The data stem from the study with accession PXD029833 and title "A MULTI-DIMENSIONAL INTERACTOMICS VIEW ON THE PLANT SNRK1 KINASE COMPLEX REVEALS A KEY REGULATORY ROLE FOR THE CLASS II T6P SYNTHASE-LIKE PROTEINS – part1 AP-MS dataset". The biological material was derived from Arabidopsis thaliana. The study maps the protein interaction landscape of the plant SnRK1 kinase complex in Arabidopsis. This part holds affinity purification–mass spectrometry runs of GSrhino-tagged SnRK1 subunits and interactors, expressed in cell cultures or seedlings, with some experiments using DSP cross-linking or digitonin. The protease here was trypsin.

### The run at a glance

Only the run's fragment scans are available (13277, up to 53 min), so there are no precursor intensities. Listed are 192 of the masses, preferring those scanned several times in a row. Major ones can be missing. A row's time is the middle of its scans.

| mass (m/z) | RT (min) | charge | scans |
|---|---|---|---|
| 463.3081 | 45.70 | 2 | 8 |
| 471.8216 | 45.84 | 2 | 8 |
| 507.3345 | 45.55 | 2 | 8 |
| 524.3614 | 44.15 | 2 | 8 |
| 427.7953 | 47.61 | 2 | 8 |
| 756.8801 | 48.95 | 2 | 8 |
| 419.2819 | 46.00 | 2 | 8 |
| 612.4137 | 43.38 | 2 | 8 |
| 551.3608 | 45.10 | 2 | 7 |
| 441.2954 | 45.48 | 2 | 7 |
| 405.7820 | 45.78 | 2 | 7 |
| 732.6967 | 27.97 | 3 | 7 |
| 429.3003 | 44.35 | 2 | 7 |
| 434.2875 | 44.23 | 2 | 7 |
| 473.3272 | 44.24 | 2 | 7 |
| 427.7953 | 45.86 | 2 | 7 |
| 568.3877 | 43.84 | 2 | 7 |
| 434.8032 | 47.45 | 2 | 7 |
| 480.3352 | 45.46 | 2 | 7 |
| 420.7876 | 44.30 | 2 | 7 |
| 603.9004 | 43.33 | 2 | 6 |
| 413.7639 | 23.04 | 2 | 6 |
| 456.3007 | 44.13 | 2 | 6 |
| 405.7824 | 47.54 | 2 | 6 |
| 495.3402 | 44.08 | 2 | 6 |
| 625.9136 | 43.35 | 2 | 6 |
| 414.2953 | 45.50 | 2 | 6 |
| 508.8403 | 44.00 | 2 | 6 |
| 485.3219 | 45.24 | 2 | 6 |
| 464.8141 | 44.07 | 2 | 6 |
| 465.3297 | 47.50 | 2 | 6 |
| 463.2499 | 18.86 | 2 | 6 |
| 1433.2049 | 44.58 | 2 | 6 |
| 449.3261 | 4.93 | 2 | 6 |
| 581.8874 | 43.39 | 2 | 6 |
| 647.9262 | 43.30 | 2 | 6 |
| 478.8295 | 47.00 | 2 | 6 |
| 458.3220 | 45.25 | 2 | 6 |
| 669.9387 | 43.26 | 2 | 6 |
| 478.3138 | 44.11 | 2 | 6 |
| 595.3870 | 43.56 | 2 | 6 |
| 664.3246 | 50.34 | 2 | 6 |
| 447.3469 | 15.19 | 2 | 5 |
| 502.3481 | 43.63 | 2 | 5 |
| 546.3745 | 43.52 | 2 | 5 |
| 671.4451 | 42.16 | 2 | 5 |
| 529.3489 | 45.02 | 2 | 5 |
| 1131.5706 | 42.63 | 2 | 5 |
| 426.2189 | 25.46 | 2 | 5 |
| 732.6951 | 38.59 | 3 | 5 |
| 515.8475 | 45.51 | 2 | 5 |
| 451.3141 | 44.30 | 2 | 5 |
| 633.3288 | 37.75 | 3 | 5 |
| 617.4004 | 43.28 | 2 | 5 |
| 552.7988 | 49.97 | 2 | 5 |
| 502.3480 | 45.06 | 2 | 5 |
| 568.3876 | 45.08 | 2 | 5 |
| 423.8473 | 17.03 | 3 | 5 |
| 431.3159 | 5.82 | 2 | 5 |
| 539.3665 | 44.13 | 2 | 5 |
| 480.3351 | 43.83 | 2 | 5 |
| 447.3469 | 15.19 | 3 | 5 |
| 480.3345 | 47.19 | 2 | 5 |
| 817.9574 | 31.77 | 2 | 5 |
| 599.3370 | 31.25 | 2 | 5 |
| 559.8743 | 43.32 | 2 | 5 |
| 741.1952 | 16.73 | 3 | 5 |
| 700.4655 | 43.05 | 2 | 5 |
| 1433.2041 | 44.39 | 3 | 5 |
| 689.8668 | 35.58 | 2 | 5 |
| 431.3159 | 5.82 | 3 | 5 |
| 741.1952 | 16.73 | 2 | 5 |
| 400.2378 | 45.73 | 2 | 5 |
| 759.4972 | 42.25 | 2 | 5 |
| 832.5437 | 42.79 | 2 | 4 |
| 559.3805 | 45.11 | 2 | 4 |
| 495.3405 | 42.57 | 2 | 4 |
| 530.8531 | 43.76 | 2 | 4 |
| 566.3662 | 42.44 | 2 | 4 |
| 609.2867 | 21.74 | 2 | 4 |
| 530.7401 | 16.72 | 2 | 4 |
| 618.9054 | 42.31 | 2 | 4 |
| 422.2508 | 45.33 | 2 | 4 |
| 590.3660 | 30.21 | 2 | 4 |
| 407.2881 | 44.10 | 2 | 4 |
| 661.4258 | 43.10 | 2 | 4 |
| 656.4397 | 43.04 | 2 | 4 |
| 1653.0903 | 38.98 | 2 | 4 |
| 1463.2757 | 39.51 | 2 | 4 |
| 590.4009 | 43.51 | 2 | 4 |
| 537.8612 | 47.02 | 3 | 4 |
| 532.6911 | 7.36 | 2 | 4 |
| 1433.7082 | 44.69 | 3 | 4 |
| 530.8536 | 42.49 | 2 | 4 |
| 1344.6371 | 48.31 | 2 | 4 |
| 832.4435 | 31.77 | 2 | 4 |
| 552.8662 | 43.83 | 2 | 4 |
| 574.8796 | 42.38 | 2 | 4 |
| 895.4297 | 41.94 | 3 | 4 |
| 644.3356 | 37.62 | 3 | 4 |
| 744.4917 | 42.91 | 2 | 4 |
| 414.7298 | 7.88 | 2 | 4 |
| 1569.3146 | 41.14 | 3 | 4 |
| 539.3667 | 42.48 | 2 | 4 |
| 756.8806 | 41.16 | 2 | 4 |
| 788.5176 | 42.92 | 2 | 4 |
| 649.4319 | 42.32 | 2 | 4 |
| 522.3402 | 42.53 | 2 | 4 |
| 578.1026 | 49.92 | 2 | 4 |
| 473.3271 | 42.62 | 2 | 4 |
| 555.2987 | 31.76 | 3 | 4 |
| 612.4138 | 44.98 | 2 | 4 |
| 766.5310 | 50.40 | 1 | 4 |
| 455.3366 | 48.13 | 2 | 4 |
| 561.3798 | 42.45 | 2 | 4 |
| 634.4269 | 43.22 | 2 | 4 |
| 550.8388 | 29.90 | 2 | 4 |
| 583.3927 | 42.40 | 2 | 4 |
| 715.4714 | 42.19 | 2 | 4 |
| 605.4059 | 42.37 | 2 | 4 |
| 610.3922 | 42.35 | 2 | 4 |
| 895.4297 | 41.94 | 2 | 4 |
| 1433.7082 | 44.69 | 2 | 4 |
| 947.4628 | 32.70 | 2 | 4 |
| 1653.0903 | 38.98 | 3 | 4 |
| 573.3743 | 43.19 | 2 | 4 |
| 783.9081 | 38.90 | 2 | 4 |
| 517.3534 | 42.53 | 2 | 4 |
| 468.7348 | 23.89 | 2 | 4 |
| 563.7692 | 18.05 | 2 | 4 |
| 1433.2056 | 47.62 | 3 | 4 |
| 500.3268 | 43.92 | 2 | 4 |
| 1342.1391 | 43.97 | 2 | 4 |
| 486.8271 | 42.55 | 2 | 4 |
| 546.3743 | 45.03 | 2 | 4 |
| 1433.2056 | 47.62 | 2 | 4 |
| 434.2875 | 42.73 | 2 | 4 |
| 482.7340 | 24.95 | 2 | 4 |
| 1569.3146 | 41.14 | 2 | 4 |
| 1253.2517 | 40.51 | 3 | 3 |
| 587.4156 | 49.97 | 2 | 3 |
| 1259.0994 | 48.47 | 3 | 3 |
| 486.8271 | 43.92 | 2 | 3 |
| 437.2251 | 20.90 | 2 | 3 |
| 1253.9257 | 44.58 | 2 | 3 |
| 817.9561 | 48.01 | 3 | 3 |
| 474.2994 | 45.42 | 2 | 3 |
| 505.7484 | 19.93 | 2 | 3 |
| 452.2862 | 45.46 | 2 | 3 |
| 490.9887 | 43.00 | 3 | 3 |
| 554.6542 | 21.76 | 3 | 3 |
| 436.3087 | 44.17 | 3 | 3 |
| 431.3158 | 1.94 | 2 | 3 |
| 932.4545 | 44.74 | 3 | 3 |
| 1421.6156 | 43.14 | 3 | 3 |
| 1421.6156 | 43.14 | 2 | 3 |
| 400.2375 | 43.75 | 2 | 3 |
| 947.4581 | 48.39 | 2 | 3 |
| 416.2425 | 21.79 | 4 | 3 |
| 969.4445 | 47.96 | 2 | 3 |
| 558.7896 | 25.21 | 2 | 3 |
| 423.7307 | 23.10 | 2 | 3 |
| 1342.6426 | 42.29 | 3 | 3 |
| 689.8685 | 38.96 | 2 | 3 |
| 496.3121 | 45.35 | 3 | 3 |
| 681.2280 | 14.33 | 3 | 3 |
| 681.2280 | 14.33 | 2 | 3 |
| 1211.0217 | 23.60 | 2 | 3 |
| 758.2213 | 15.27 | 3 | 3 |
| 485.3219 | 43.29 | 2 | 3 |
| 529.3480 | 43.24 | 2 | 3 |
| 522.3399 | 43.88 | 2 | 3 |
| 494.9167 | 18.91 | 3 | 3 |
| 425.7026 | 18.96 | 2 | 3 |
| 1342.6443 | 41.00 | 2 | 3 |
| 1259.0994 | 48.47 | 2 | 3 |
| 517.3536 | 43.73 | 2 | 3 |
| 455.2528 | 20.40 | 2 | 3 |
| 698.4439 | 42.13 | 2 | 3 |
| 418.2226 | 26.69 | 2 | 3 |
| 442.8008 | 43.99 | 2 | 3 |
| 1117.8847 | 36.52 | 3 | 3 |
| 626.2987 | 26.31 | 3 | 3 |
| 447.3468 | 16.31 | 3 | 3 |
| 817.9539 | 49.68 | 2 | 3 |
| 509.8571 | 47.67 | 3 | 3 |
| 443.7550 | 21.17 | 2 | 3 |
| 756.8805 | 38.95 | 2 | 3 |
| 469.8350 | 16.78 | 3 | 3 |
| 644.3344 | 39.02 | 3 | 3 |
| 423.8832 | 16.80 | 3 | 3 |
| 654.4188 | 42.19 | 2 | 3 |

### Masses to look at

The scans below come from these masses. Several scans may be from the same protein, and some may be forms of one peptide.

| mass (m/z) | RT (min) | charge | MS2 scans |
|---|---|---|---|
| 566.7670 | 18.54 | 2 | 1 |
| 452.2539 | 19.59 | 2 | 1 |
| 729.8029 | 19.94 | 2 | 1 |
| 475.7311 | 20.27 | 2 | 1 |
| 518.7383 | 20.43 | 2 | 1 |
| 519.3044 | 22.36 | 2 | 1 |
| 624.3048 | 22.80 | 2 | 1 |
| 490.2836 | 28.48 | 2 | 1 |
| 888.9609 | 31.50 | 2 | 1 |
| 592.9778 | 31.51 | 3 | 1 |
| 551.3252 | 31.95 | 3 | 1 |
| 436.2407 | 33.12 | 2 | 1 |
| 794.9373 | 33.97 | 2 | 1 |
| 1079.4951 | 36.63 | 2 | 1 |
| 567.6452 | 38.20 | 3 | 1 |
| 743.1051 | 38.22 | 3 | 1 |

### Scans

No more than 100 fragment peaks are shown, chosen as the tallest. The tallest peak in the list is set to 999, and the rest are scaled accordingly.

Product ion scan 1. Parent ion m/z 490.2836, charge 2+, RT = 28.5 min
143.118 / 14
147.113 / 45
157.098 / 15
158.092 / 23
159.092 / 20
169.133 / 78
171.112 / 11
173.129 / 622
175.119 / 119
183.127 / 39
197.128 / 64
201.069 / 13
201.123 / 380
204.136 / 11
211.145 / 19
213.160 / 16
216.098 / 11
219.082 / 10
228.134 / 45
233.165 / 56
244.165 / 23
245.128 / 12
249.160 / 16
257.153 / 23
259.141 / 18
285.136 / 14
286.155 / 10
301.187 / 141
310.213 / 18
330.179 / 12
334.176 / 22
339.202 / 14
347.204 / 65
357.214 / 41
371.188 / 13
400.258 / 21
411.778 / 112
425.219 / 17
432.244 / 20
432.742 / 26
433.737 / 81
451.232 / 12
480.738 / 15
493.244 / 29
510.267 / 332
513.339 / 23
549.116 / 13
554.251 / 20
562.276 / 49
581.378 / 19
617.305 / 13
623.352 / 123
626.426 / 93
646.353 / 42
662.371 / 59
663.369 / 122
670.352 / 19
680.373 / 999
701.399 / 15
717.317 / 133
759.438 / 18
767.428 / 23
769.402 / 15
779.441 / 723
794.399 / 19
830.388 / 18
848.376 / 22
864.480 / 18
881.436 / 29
Matched peaks: y1 +R 175.119; y3 +AT 347.204; y4 +Y 510.267; y5 +I 623.352; y6 +G 680.373; y7 +V 779.441; b2 +SL 201.123; b4 +VG 357.214; y1-NH3 158.092; y2-NH3 259.141; y3-NH3 330.179; y4-NH3 493.244; b4-H2O 339.202; a2 173.129; int(GI-CO) 143.118; int(VG) 157.098; int(GI) 171.112; int(LV) 213.160; int(GIY) 334.176
Peptide: SLVGIYATR - 99%

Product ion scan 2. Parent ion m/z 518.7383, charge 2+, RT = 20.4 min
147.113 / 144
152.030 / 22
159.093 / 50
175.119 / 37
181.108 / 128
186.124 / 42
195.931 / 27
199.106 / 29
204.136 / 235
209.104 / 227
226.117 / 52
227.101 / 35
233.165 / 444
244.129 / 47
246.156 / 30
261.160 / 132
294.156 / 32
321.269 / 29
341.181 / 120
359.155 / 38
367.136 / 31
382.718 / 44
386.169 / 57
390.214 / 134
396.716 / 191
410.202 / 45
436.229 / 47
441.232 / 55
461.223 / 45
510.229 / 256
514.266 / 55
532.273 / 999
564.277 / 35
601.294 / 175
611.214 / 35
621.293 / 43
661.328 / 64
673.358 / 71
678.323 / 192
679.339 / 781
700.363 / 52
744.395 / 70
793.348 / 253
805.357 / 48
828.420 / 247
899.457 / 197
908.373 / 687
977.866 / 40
Matched peaks: y1 +K 147.113; y2 +G 204.136; y3 +W 390.214; y5 +SS 564.277; y6 +G 621.293; y7 +G 678.323; y8 +D 793.348; y9 +D 908.373; b2 +KD 244.129; b3 +D 359.155; y2-H2O 186.124; b2-H2O 226.117; b2-NH3 227.101; precursor-NH3^2 510.229; immonium W 159.093
Peptide: KDDGGSSWGK - 99%

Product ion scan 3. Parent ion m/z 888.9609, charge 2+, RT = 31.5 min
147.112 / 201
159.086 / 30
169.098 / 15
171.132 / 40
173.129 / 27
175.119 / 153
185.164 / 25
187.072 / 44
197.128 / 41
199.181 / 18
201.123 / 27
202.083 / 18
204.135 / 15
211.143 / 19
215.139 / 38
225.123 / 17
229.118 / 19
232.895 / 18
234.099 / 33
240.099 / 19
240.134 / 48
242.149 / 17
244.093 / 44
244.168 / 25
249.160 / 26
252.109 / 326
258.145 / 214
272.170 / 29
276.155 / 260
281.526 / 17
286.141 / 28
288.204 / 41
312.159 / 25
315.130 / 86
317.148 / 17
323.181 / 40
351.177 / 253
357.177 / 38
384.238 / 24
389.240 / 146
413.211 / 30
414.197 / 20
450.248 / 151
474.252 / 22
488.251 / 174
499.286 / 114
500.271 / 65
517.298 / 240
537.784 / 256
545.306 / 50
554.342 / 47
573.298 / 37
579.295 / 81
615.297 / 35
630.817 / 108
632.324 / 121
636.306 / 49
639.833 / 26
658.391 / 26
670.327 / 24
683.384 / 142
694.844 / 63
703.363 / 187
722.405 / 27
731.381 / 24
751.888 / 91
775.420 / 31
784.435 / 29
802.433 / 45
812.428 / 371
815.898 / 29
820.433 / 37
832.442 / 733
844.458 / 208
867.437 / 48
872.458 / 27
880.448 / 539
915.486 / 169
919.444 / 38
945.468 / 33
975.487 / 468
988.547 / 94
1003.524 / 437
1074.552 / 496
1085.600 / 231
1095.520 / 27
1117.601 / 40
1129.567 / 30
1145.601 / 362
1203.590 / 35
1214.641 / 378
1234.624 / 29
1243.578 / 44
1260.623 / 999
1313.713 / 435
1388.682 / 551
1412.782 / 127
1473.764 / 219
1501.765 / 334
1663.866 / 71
Matched peaks: y1 +K 147.112; y2 +E 276.155; y3 +L 389.240; y4 +Q 517.298; y5 +D 632.324; y6 +A 703.363; y7 +V 802.433; b3 +RVQ 384.238; b5 +GI 554.342; b6 +E 683.384; b7 +E 812.428; b8 +Y 975.487; b8^2 488.251; b9 +V 1074.552; b9^2 537.784; b10 +A 1145.601; b10^2 573.298; b11 +D 1260.623; b11^2 630.817; b12 +Q 1388.682; b12^2 694.844; b13 +L 1501.765; b14^2 +E 815.898; y2-H2O 258.145; y4-H2O 499.286; y4-NH3 500.271; y5-NH3 615.297; y8-H2O^2 474.252; a7 784.435; a10 1117.601; a13 1473.764; precursor-NH3^2 880.448; int(AD) 187.072; int(QL) 242.149; int(DQ) 244.093; int(VAD) 286.141; int(ADQ) 315.130; int(DQL) 357.177; int(VADQ) 414.197
Peptide: RVQGIEEYVADQLEK - 99%

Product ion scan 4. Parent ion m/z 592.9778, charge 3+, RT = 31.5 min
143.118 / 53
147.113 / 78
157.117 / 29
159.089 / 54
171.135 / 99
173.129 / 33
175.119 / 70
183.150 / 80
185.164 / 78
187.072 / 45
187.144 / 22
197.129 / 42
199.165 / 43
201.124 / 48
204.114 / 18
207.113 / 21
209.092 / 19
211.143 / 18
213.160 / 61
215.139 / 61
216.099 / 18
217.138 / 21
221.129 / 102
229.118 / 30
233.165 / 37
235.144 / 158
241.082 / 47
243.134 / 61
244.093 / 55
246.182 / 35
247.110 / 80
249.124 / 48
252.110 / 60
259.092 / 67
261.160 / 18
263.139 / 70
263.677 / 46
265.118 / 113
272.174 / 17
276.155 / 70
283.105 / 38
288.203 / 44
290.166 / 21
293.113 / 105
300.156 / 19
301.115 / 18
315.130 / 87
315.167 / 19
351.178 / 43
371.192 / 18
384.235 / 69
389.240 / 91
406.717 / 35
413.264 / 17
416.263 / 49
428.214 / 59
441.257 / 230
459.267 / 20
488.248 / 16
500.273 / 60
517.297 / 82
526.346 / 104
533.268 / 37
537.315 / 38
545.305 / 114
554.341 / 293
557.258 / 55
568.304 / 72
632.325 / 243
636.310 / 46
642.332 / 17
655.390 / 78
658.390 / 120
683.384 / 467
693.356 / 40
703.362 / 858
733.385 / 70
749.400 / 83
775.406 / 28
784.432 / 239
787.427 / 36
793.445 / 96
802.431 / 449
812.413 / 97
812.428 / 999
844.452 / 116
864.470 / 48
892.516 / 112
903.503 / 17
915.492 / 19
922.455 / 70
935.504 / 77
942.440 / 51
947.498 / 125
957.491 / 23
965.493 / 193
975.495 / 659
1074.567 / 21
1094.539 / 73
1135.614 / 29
Same neutral mass as scan 3, in a different charge state and at about the same time. Shared peaks include scan 3's b9, y1, y2, y3, y4, y5, y6 and y7.
Matched peaks: y1 +K 147.113; y2 +E 276.155; y3 +L 389.240; y4 +Q 517.297; y5 +D 632.325; y6 +A 703.362; y7 +V 802.431; y8 +Y 965.493; y9 +E 1094.539; b3 +RVQ 384.235; b4 +G 441.257; b5 +I 554.341; b6 +E 683.384; b7 +E 812.428; b7^2 406.717; b8 +Y 975.495; b8^2 488.248; b9 +V 1074.567; y4-NH3 500.273; b5-NH3 537.315; a4 413.264; a5 526.346; a6 655.390; a7 784.432; a8 947.498; int(AD) 187.072; int(IE-CO) 215.139; int(DQ-CO) 216.099; int(YV-CO) 235.144; int(EE-H2O) 241.082; int(IE) 243.134; int(DQ) 244.093; int(EE) 259.092; int(YV) 263.139; int(EY-CO) 265.118; int(EY) 293.113; int(GIE) 300.156; int(ADQ) 315.130; int(QLE) 371.192; int(QGIE) 428.214
Peptide: RVQGIEEYVADQLEK - 99%

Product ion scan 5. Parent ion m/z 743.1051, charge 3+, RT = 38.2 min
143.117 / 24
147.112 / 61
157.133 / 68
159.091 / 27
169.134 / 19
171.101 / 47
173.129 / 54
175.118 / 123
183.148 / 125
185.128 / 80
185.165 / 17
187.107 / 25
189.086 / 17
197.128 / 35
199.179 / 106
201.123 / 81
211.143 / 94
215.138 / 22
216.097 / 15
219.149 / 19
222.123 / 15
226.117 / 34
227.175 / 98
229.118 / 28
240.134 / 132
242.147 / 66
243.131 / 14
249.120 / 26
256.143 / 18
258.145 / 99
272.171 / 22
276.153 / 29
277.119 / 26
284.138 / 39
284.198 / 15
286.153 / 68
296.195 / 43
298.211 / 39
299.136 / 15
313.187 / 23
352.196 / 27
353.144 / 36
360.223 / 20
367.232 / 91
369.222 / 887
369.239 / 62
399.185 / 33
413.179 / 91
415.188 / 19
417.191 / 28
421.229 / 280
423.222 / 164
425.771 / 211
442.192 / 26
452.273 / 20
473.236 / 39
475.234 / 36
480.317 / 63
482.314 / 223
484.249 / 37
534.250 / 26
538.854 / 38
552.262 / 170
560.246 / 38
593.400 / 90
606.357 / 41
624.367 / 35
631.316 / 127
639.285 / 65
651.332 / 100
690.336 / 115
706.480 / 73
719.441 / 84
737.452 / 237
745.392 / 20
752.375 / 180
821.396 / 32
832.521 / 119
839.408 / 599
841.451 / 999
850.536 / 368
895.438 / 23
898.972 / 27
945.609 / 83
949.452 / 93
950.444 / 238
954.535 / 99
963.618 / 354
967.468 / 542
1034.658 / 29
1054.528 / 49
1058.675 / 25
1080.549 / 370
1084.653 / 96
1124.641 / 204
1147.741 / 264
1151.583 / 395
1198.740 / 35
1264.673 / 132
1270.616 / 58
Matched peaks: y1 +K 147.112; y2 +E 276.153; y3 +F 423.222; y4 +E 552.262; y5 +V 651.332; y6 +T 752.375; y7 +S 839.408; y8 +Q 967.468; y9 +L 1080.549; y10 +A 1151.583; y11 +L 1264.673; b2 +EK 258.145; b6 624.367; b7 +I 737.452; b8 +L 850.536; b8^2 425.771; b9 +L 963.618; b9^2 482.314; b10^2 +L 538.854; b11 +A 1147.741; y4-H2O 534.250; y7-H2O 821.396; y8-H2O 949.452; y8-NH3 950.444; y8-H2O^2 475.234; b2-H2O 240.134; b6-H2O 606.357; b7-H2O 719.441; b7-H2O^2 360.223; b8-H2O 832.521; b9-H2O 945.609; int(AI-CO) 157.133; int(PV-CO) 169.134; int(TV-CO) 173.129; int(AI) 185.128; int(ST) 189.086; int(PV) 197.128; int(IL-CO) 199.179; int(TV) 201.123; int(QS) 216.097; int(IL) 227.175; int(VE) 229.118; int(LQ) 242.147; int(EF-CO) 249.120; int(EF) 277.119; int(VAI) 284.198; int(PVV) 296.195; int(AIL) 298.211; int(ALQ) 313.187; int(PVVA) 367.232; int(PVVAI) 480.317; int(PVVAIL) 593.400
Peptide: EKPVVAILLLALQSTVEFEK - 99%

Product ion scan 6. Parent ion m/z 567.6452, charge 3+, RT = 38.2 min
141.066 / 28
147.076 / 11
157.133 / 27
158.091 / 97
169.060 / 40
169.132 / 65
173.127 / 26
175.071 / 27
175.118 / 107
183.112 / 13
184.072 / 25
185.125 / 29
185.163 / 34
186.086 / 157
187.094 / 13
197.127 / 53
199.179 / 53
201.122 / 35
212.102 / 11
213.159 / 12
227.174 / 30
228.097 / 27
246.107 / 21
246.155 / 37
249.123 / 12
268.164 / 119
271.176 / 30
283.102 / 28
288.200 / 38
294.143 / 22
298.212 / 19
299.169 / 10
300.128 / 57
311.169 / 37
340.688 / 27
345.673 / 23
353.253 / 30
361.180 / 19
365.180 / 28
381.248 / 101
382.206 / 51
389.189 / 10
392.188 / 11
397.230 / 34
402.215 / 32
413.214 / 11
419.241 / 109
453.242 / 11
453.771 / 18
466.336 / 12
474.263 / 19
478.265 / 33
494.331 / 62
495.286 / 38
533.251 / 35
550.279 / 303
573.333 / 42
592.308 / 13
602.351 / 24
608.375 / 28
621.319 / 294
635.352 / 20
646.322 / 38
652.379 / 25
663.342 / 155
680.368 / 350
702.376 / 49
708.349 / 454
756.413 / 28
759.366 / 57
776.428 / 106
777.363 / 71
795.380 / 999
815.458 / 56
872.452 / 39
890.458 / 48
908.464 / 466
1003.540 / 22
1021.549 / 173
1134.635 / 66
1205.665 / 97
Matched peaks: y1 +R 175.118; y2 +L 288.200; y3 +M 419.241; y4 +M 550.279; y5 +A 621.319; y6 +S 708.349; y7 +S 795.380; y8 +L 908.464; y9 +L 1021.549; y10 +L 1134.635; y11 +A 1205.665; b2 +NA 186.086; b3 +N 300.128; b7 680.368; y2-NH3 271.176; y3-NH3 402.215; y4-NH3 533.251; y6-H2O^2 345.673; y7-H2O 777.363; y7-H2O^2 389.189; y8-H2O 890.458; y9-H2O 1003.540; b2-NH3 169.060; b3-NH3 283.102; b7-NH3 663.342; b8-NH3 776.428; a2 158.091; a7 652.379; int(SS-CO) 147.076; int(PV-CO) 169.132; int(LS-CO) 173.127; int(SS) 175.071; int(LS-H2O) 183.112; int(PV) 197.127; int(LL-CO) 199.179; int(LS) 201.122; int(NP) 212.102; int(LL) 227.174; int(SSA-H2O) 228.097; int(SSA) 246.107; int(PVA) 268.164; int(ALL) 298.212; int(NPV) 311.169; int(PVAL) 381.248; int(ANPV) 382.206; int(PVALL) 494.331
Peptide: NANPVALLLSSAMMLR - 99%

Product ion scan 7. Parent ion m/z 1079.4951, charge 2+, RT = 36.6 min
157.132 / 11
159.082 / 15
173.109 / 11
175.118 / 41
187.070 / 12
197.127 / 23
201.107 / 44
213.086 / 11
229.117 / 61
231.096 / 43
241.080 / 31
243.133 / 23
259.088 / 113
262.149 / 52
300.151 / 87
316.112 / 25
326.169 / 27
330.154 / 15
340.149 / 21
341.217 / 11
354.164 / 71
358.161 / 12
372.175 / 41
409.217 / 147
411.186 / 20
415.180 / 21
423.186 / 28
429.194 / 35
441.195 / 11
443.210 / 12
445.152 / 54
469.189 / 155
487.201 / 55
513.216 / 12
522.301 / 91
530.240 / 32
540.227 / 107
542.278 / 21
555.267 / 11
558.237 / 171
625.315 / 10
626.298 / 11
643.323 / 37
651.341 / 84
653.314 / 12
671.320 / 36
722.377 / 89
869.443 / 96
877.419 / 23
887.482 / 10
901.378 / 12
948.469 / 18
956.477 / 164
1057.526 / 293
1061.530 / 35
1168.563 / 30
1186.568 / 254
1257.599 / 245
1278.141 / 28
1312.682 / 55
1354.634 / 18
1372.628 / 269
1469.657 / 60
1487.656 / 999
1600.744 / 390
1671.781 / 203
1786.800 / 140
Matched peaks: y1 +R 175.118; y2 +S 262.149; y3 +F 409.217; y4 +I 522.301; y5 +E 651.341; y6 +A 722.377; y7 +F 869.443; y8 +S 956.477; y9 +T 1057.526; y10 +E 1186.568; y11 +A 1257.599; y12 +D 1372.628; y13 +D 1487.656; y14 +I 1600.744; y15 +A 1671.781; y16 +D 1786.800; b2 +EE 259.088; b3 +L 372.175; b4 +D 487.201; b5 +A 558.237; b6 +I 671.320; b8 +DD 901.378; y10-H2O 1168.563; y13-H2O 1469.657; b2-H2O 241.080; b3-H2O 354.164; b4-H2O 469.189; b5-H2O 540.227; b6-H2O 653.314; a2 231.096; a5 530.240; a6 643.323; int(DA) 187.070; int(LD) 229.117; int(EL) 243.133; int(LDA) 300.151; int(DAE) 316.112; int(ELD-H2O) 340.149; int(ELD) 358.161; int(DAID) 415.180; int(ELDA) 429.194
Peptide: EELDAIDDAETSFAEIFSR - 99%

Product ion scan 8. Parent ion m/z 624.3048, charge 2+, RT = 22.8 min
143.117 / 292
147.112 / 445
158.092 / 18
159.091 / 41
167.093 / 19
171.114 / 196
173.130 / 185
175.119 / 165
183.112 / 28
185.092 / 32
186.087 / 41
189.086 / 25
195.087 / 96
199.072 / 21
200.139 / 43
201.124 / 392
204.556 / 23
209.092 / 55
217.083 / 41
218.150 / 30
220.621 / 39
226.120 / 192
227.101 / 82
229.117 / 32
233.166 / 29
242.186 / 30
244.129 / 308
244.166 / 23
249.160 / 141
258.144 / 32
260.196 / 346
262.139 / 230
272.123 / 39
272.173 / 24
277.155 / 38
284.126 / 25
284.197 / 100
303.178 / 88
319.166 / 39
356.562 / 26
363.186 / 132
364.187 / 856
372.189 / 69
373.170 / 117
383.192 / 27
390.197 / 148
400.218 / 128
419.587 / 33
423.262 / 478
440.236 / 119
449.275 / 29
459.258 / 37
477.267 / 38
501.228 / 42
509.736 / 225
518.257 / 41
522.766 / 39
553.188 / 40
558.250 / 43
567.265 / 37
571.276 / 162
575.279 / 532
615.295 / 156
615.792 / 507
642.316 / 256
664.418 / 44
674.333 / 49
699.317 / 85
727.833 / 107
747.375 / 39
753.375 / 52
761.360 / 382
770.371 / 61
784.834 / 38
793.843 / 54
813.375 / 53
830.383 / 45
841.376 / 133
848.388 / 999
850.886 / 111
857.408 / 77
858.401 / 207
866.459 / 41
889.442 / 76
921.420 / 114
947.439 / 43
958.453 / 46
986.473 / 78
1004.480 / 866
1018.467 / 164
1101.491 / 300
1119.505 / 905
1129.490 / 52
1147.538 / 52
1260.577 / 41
Matched peaks: y1 +K 147.112; y2 +D 262.139; y3 +Q 390.197; y4 +Q 518.257; y5 +G 575.279; y6 +W 761.360; y7 +S 848.388; y9 +GV 1004.480; y10 +D 1119.505; b2 +KD 244.129; b4 +GV 400.218; b8 858.401; b9 +Q 986.473; b10 +D 1101.491; y3-H2O 372.189; y3-NH3 373.170; y4-NH3 501.228; y5-NH3 558.250; y7-H2O 830.383; b2-H2O 226.120; b2-NH3 227.101; b3-NH3 284.126; b4-NH3 383.192; b8-NH3 841.376; precursor-H2O^2 615.295; precursor-NH3^2 615.792; int(GQ-CO) 158.092; int(GQ) 186.087; int(DGV) 272.123; immonium W 159.091
Peptide: KDGVSWGQQDK - 99%

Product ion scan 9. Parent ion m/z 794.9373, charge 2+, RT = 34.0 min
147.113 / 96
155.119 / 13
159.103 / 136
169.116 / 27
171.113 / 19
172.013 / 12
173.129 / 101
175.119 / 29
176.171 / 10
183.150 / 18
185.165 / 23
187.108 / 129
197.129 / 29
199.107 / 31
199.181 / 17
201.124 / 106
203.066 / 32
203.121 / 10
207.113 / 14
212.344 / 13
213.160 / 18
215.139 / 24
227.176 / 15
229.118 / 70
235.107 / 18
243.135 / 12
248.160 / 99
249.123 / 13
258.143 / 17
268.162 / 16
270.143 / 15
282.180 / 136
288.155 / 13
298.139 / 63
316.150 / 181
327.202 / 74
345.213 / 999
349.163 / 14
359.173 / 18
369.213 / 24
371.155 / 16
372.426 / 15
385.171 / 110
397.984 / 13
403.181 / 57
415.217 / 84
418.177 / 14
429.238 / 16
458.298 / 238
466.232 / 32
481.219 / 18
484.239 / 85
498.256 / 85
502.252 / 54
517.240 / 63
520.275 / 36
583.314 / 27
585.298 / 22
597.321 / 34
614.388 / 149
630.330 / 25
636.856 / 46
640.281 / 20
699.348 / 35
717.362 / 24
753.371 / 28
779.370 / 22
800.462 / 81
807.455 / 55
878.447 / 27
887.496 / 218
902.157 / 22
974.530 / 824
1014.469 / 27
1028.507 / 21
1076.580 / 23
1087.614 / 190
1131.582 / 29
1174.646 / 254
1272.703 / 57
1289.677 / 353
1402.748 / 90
Matched peaks: y1 +K 147.113; y2 +T 248.160; y3 +P 345.213; y4 +I 458.298; y6 +GV 614.388; y7 +W 800.462; y8 +S 887.496; y9 +S 974.530; y10 +I 1087.614; y11 +S 1174.646; y12 +D 1289.677; y13 +L 1402.748; b2 +VS 187.108; b4 +LD 415.217; b5 +S 502.252; y3-H2O 327.202; b3-H2O 282.180; b5-H2O 484.239; b6-H2O 597.321; int(PT-CO) 171.113; int(SL-CO) 173.129; int(VI-CO) 185.165; int(PT) 199.107; int(SL) 201.124; int(DS) 203.066; int(VI) 213.160; int(LD) 229.118; int(SIS-H2O) 270.143; int(SIS) 288.155; int(SLD-H2O) 298.139; int(SLD) 316.150; int(SLDS) 403.181
Peptide: VSLDSISSWGVIPTK - 99%

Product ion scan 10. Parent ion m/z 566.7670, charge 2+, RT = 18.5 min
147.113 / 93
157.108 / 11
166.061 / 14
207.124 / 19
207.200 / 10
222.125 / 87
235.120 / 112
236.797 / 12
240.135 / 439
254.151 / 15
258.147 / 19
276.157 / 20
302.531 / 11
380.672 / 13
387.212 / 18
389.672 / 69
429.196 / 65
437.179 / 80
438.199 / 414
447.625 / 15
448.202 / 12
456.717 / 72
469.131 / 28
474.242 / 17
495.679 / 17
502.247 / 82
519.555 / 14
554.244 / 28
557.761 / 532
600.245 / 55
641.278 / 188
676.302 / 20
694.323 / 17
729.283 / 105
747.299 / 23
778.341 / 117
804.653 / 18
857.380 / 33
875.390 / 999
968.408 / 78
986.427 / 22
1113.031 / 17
Matched peaks: y1 +K 147.113; y2 +E 276.157; y4 +DY 554.244; y5 +S 641.278; y6 +H 778.341; y6^2 389.672; y7 +P 875.390; y7^2 438.199; y8^2 +K 502.247; b2 +EK 258.147; b6 694.323; b7 +Y 857.380; b7^2 429.196; b8 +E 986.427; y6-H2O^2 380.672; b2-H2O 240.135; b4-H2O 474.242; b6-H2O 676.302; b8-H2O 968.408; precursor-H2O^2 557.761; int(PH-CO) 207.124; int(PH) 235.120; int(PHSD) 437.179; int(PHSDY) 600.245; int(PHSDYE) 729.283
Peptide: EKPHSDYEK - 99%

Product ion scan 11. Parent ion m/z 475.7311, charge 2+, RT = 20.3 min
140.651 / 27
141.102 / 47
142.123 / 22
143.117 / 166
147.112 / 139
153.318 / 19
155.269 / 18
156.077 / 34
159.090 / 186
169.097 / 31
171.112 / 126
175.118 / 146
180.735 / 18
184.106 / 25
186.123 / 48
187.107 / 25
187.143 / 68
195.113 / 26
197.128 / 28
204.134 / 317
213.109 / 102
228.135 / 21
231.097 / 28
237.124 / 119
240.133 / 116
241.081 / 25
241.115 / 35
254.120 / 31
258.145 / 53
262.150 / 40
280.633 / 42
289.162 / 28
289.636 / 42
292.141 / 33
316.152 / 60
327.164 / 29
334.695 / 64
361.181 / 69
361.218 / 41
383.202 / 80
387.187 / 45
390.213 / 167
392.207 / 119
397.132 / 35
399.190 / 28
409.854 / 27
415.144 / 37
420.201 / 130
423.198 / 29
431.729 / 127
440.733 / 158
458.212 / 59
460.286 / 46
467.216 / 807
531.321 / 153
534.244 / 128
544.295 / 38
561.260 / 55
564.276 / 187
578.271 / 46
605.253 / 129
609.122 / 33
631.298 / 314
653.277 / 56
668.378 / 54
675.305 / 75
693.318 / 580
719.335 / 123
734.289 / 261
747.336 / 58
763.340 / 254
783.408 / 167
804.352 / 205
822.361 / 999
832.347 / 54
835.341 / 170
Matched peaks: y1 +K 147.112; y2 +G 204.134; y3 +W 390.213; y5 +SS 564.276; y6 +E 693.318; y7 +E 822.361; b2 +KE 258.145; b3 +E 387.187; b6 +SSW 747.336; b7 +G 804.352; y2-H2O 186.123; y2-NH3 187.107; y6-H2O 675.305; b2-H2O 240.133; b2-NH3 241.115; a6 719.335; precursor-NH3^2 467.216; immonium W 159.090
Peptide: KEESSWGK - 99%

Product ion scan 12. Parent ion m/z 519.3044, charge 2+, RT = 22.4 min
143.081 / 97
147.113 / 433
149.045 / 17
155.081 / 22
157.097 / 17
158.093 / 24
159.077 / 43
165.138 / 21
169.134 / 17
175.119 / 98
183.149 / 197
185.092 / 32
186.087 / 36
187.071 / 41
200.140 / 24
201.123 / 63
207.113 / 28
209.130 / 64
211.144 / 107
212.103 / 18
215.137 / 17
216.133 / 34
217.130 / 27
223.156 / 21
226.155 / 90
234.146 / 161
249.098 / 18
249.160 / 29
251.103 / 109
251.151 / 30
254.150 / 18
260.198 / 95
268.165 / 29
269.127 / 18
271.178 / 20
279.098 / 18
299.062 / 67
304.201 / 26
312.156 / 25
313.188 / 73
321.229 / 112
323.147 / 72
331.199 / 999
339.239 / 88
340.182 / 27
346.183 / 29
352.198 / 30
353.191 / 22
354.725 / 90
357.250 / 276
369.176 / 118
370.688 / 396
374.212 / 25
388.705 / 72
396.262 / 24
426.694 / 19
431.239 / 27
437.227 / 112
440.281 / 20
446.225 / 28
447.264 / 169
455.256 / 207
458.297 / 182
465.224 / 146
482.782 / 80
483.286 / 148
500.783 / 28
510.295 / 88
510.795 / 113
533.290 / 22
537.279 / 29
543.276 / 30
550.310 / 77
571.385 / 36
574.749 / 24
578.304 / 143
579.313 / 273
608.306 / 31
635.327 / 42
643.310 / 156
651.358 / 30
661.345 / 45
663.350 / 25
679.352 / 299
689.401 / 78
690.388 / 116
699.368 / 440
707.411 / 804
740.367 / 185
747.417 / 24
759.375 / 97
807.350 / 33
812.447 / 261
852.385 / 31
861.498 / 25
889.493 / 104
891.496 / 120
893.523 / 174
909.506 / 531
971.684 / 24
Matched peaks: y1 +K 147.113; y2 +S 234.146; y3 +P 331.199; y4 +D 446.225; y7 +GPV 699.368; y8 +I 812.447; y9 +P 909.506; y9^2 455.256; b2 +KP 226.155; b3 +I 339.239; b4 +G 396.262; b7 +PVD 707.411; b9 +PS 891.496; y2-H2O 216.133; y3-H2O 313.188; b2-NH3 209.130; b3-H2O 321.229; b7-H2O 689.401; b7-NH3 690.388; precursor-H2O^2 510.295; precursor-NH3^2 510.795; int(GP) 155.081; int(PS-CO) 157.097; int(PI-CO) 183.149; int(PS) 185.092; int(PI) 211.144; int(GPV) 254.150; int(PIG) 268.165; int(PVD) 312.156; int(GPVD) 369.176; int(PIGPVD) 579.313
Peptide: KPIGPVDPSK - 99%

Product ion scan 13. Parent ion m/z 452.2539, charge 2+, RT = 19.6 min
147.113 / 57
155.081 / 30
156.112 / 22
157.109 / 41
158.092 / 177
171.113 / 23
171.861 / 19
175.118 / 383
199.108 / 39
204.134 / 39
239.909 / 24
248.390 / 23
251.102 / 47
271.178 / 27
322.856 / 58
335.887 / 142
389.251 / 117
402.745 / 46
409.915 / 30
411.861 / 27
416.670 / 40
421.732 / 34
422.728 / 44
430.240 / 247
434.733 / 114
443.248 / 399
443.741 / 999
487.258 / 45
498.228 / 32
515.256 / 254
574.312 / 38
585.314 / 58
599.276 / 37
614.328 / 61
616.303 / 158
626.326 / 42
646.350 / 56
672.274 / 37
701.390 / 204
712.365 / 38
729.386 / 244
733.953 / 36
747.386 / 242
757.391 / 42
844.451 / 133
Matched peaks: y1 +R 175.118; y3 +TL 389.251; y5 +QE 646.350; b4 515.256; b5 +T 616.303; b6 +L 729.386; y1-H2O 157.109; y1-NH3 158.092; y2-NH3 271.178; b4-NH3 498.228; b5-NH3 599.276; b6-NH3 712.365; a4 487.258; a6 701.390; precursor-H2O^2 443.248; precursor-NH3^2 443.741
Peptide: RTQETLR - 98%

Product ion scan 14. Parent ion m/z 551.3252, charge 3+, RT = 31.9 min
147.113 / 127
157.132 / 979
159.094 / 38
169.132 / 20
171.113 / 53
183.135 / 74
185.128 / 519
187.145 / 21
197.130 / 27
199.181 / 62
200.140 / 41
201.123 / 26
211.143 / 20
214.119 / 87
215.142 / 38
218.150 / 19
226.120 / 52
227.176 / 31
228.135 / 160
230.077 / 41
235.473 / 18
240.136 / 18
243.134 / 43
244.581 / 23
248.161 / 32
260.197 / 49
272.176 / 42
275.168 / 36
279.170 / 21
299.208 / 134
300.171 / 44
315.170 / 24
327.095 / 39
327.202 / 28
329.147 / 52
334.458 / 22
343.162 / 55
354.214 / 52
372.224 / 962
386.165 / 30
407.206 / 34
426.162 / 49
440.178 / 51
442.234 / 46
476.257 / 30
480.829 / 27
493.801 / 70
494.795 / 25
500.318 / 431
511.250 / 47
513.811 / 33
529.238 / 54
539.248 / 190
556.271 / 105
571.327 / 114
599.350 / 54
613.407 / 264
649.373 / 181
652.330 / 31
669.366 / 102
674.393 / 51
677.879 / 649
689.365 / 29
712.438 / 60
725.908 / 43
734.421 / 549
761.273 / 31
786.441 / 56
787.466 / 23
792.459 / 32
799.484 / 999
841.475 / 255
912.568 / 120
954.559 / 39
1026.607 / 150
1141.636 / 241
Matched peaks: y1 +K 147.113; y2 +A 218.150; y3 +G 275.168; y4 +P 372.224; y5 +K 500.318; y6 +I 613.407; y7 +W 799.484; y8 +I 912.568; y9 +N 1026.607; y9^2 513.811; y10 +D 1141.636; y10^2 571.327; y12^2 +GV 649.373; y13^2 +G 677.879; y14^2 +L 734.421; b2 +AI 185.128; y2-H2O 200.140; y2-NH3 201.123; y4-H2O 354.214; y13-NH3^2 669.366; y14-NH3^2 725.908; a2 157.132; int(LG) 171.113; int(IL-CO) 199.181; int(GGV) 214.119; int(PGA) 226.120; int(IL) 227.176; int(NI) 228.135; int(DN) 230.077; int(IW-CO) 272.176; int(IW) 300.171; int(LGGV) 327.202; int(VDN) 329.147; int(DNI) 343.162; int(GVDN) 386.165; int(DNIW) 529.238; immonium W 159.094
Peptide: AILGGVDNIWIKPGAK - 99%

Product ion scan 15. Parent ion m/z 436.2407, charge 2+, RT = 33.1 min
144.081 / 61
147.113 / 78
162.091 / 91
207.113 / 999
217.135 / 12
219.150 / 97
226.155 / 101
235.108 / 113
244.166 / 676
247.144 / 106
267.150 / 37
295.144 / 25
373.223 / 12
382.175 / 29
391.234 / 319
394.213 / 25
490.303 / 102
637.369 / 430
Matched peaks: y1 +K 147.113; y2 +P 244.166; y3 +F 391.234; y4 +V 490.303; y5 +F 637.369; b2 +SF 235.108; b3 +F 382.175; y2-H2O 226.155; y3-H2O 373.223; a2 207.113; int(FV-CO) 219.150; int(FV) 247.144; int(FF-CO) 267.150; int(FF) 295.144; int(FFV) 394.213
Peptide: SFFVFPK - 99%

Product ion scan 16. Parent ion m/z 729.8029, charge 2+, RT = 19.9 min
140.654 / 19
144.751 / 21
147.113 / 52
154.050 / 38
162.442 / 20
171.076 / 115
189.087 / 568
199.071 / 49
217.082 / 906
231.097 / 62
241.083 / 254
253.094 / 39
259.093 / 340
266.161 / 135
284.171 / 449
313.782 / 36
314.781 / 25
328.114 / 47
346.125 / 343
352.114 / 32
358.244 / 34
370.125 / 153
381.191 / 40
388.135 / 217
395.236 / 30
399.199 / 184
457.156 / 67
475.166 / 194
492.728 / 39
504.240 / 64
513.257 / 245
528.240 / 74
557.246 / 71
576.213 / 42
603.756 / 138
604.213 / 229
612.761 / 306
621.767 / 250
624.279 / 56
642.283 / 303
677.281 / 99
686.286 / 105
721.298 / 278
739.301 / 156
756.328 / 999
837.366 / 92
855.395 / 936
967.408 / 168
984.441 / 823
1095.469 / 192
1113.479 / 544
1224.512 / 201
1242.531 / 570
Matched peaks: y1 +K 147.113; y2 +H 284.171; y3 +D 399.199; y4 +E 528.240; y5 +N 642.283; y6 +N 756.328; y7 +V 855.395; y8 +E 984.441; y8^2 492.728; y9 +E 1113.479; y9^2 557.246; y10 +E 1242.531; y10^2 621.767; y11^2 +E 686.286; b2 +SE 217.082; b3 +E 346.125; b4 +E 475.166; b5 +E 604.213; y2-H2O 266.161; y3-H2O 381.191; y5-H2O 624.279; y6-NH3 739.301; y8-NH3 967.408; y9-H2O 1095.469; y10-H2O 1224.512; y10-H2O^2 612.761; y11-H2O^2 677.281; b2-H2O 199.071; b3-H2O 328.114; b4-H2O 457.156; a2 189.087; a5 576.213; precursor-NH3^2 721.298; int(EE-CO) 231.097; int(EE-H2O) 241.083; int(DH) 253.094; int(EE) 259.093; int(EEE-H2O) 370.125; int(EEE) 388.135
Peptide: SEEEEVNNEDHK - 99%

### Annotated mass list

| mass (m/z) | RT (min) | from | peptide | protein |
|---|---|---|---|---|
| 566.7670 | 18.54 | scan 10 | EKPHSDYEK | hypothetical protein (A0A7G2ESJ9) |
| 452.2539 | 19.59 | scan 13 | RTQETLR | DRP3B |
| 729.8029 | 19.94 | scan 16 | SEEEEVNNEDHK | Leucine-rich repeat (LRR) family protein (A0A5S9Y680) |
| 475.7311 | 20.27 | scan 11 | KEESSWGK | RDM3 |
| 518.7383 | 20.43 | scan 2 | KDDGGSSWGK | RDM3 |
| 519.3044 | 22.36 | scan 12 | KPIGPVDPSK | hypothetical protein (A0A7G2ESJ9) |
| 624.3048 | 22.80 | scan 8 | KDGVSWGQQDK | RDM3 |
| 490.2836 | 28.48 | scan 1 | SLVGIYATR | RDM3 |
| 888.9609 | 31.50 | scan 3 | RVQGIEEYVADQLEK | T23E23.10 (Q9LRA0) |
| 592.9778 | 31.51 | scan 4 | RVQGIEEYVADQLEK | T23E23.10 (Q9LRA0) |
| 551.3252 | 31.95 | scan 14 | AILGGVDNIWIKPGAK | FIB1 (or a close relative) |
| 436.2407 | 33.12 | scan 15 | SFFVFPK | a variant or close relative of RDM3 |
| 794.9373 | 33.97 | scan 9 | VSLDSISSWGVIPTK | RDM3 |
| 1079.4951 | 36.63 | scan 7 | EELDAIDDAETSFAEIFSR | Leucine-rich repeat (LRR) family protein (A0A5S9Y680) |
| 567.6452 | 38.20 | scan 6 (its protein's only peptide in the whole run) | NANPVALLLSSAMMLR | IDH2 (rests on one peptide) |
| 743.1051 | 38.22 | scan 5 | EKPVVAILLLALQSTVEFEK | VPS53 |

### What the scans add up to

- Scans 1, 2, 8, 9, 11 and 15: 6 peptides of Protein RNA-directed DNA methylation 3 (RDM3, F4JW79) or of its close relatives.
- Scans 7 and 16: 2 peptides of Leucine-rich repeat (LRR) family protein (At5g22320, A0A5S9Y680). These scans cover residues 308-319 and 368-386 of its 452 residues.
- Scans 10 and 12: 2 peptides of hypothetical protein (AT9943_LOCUS11890, A0A7G2ESJ9). These scans cover residues 485-494 and 1313-1321 of its 1388 residues.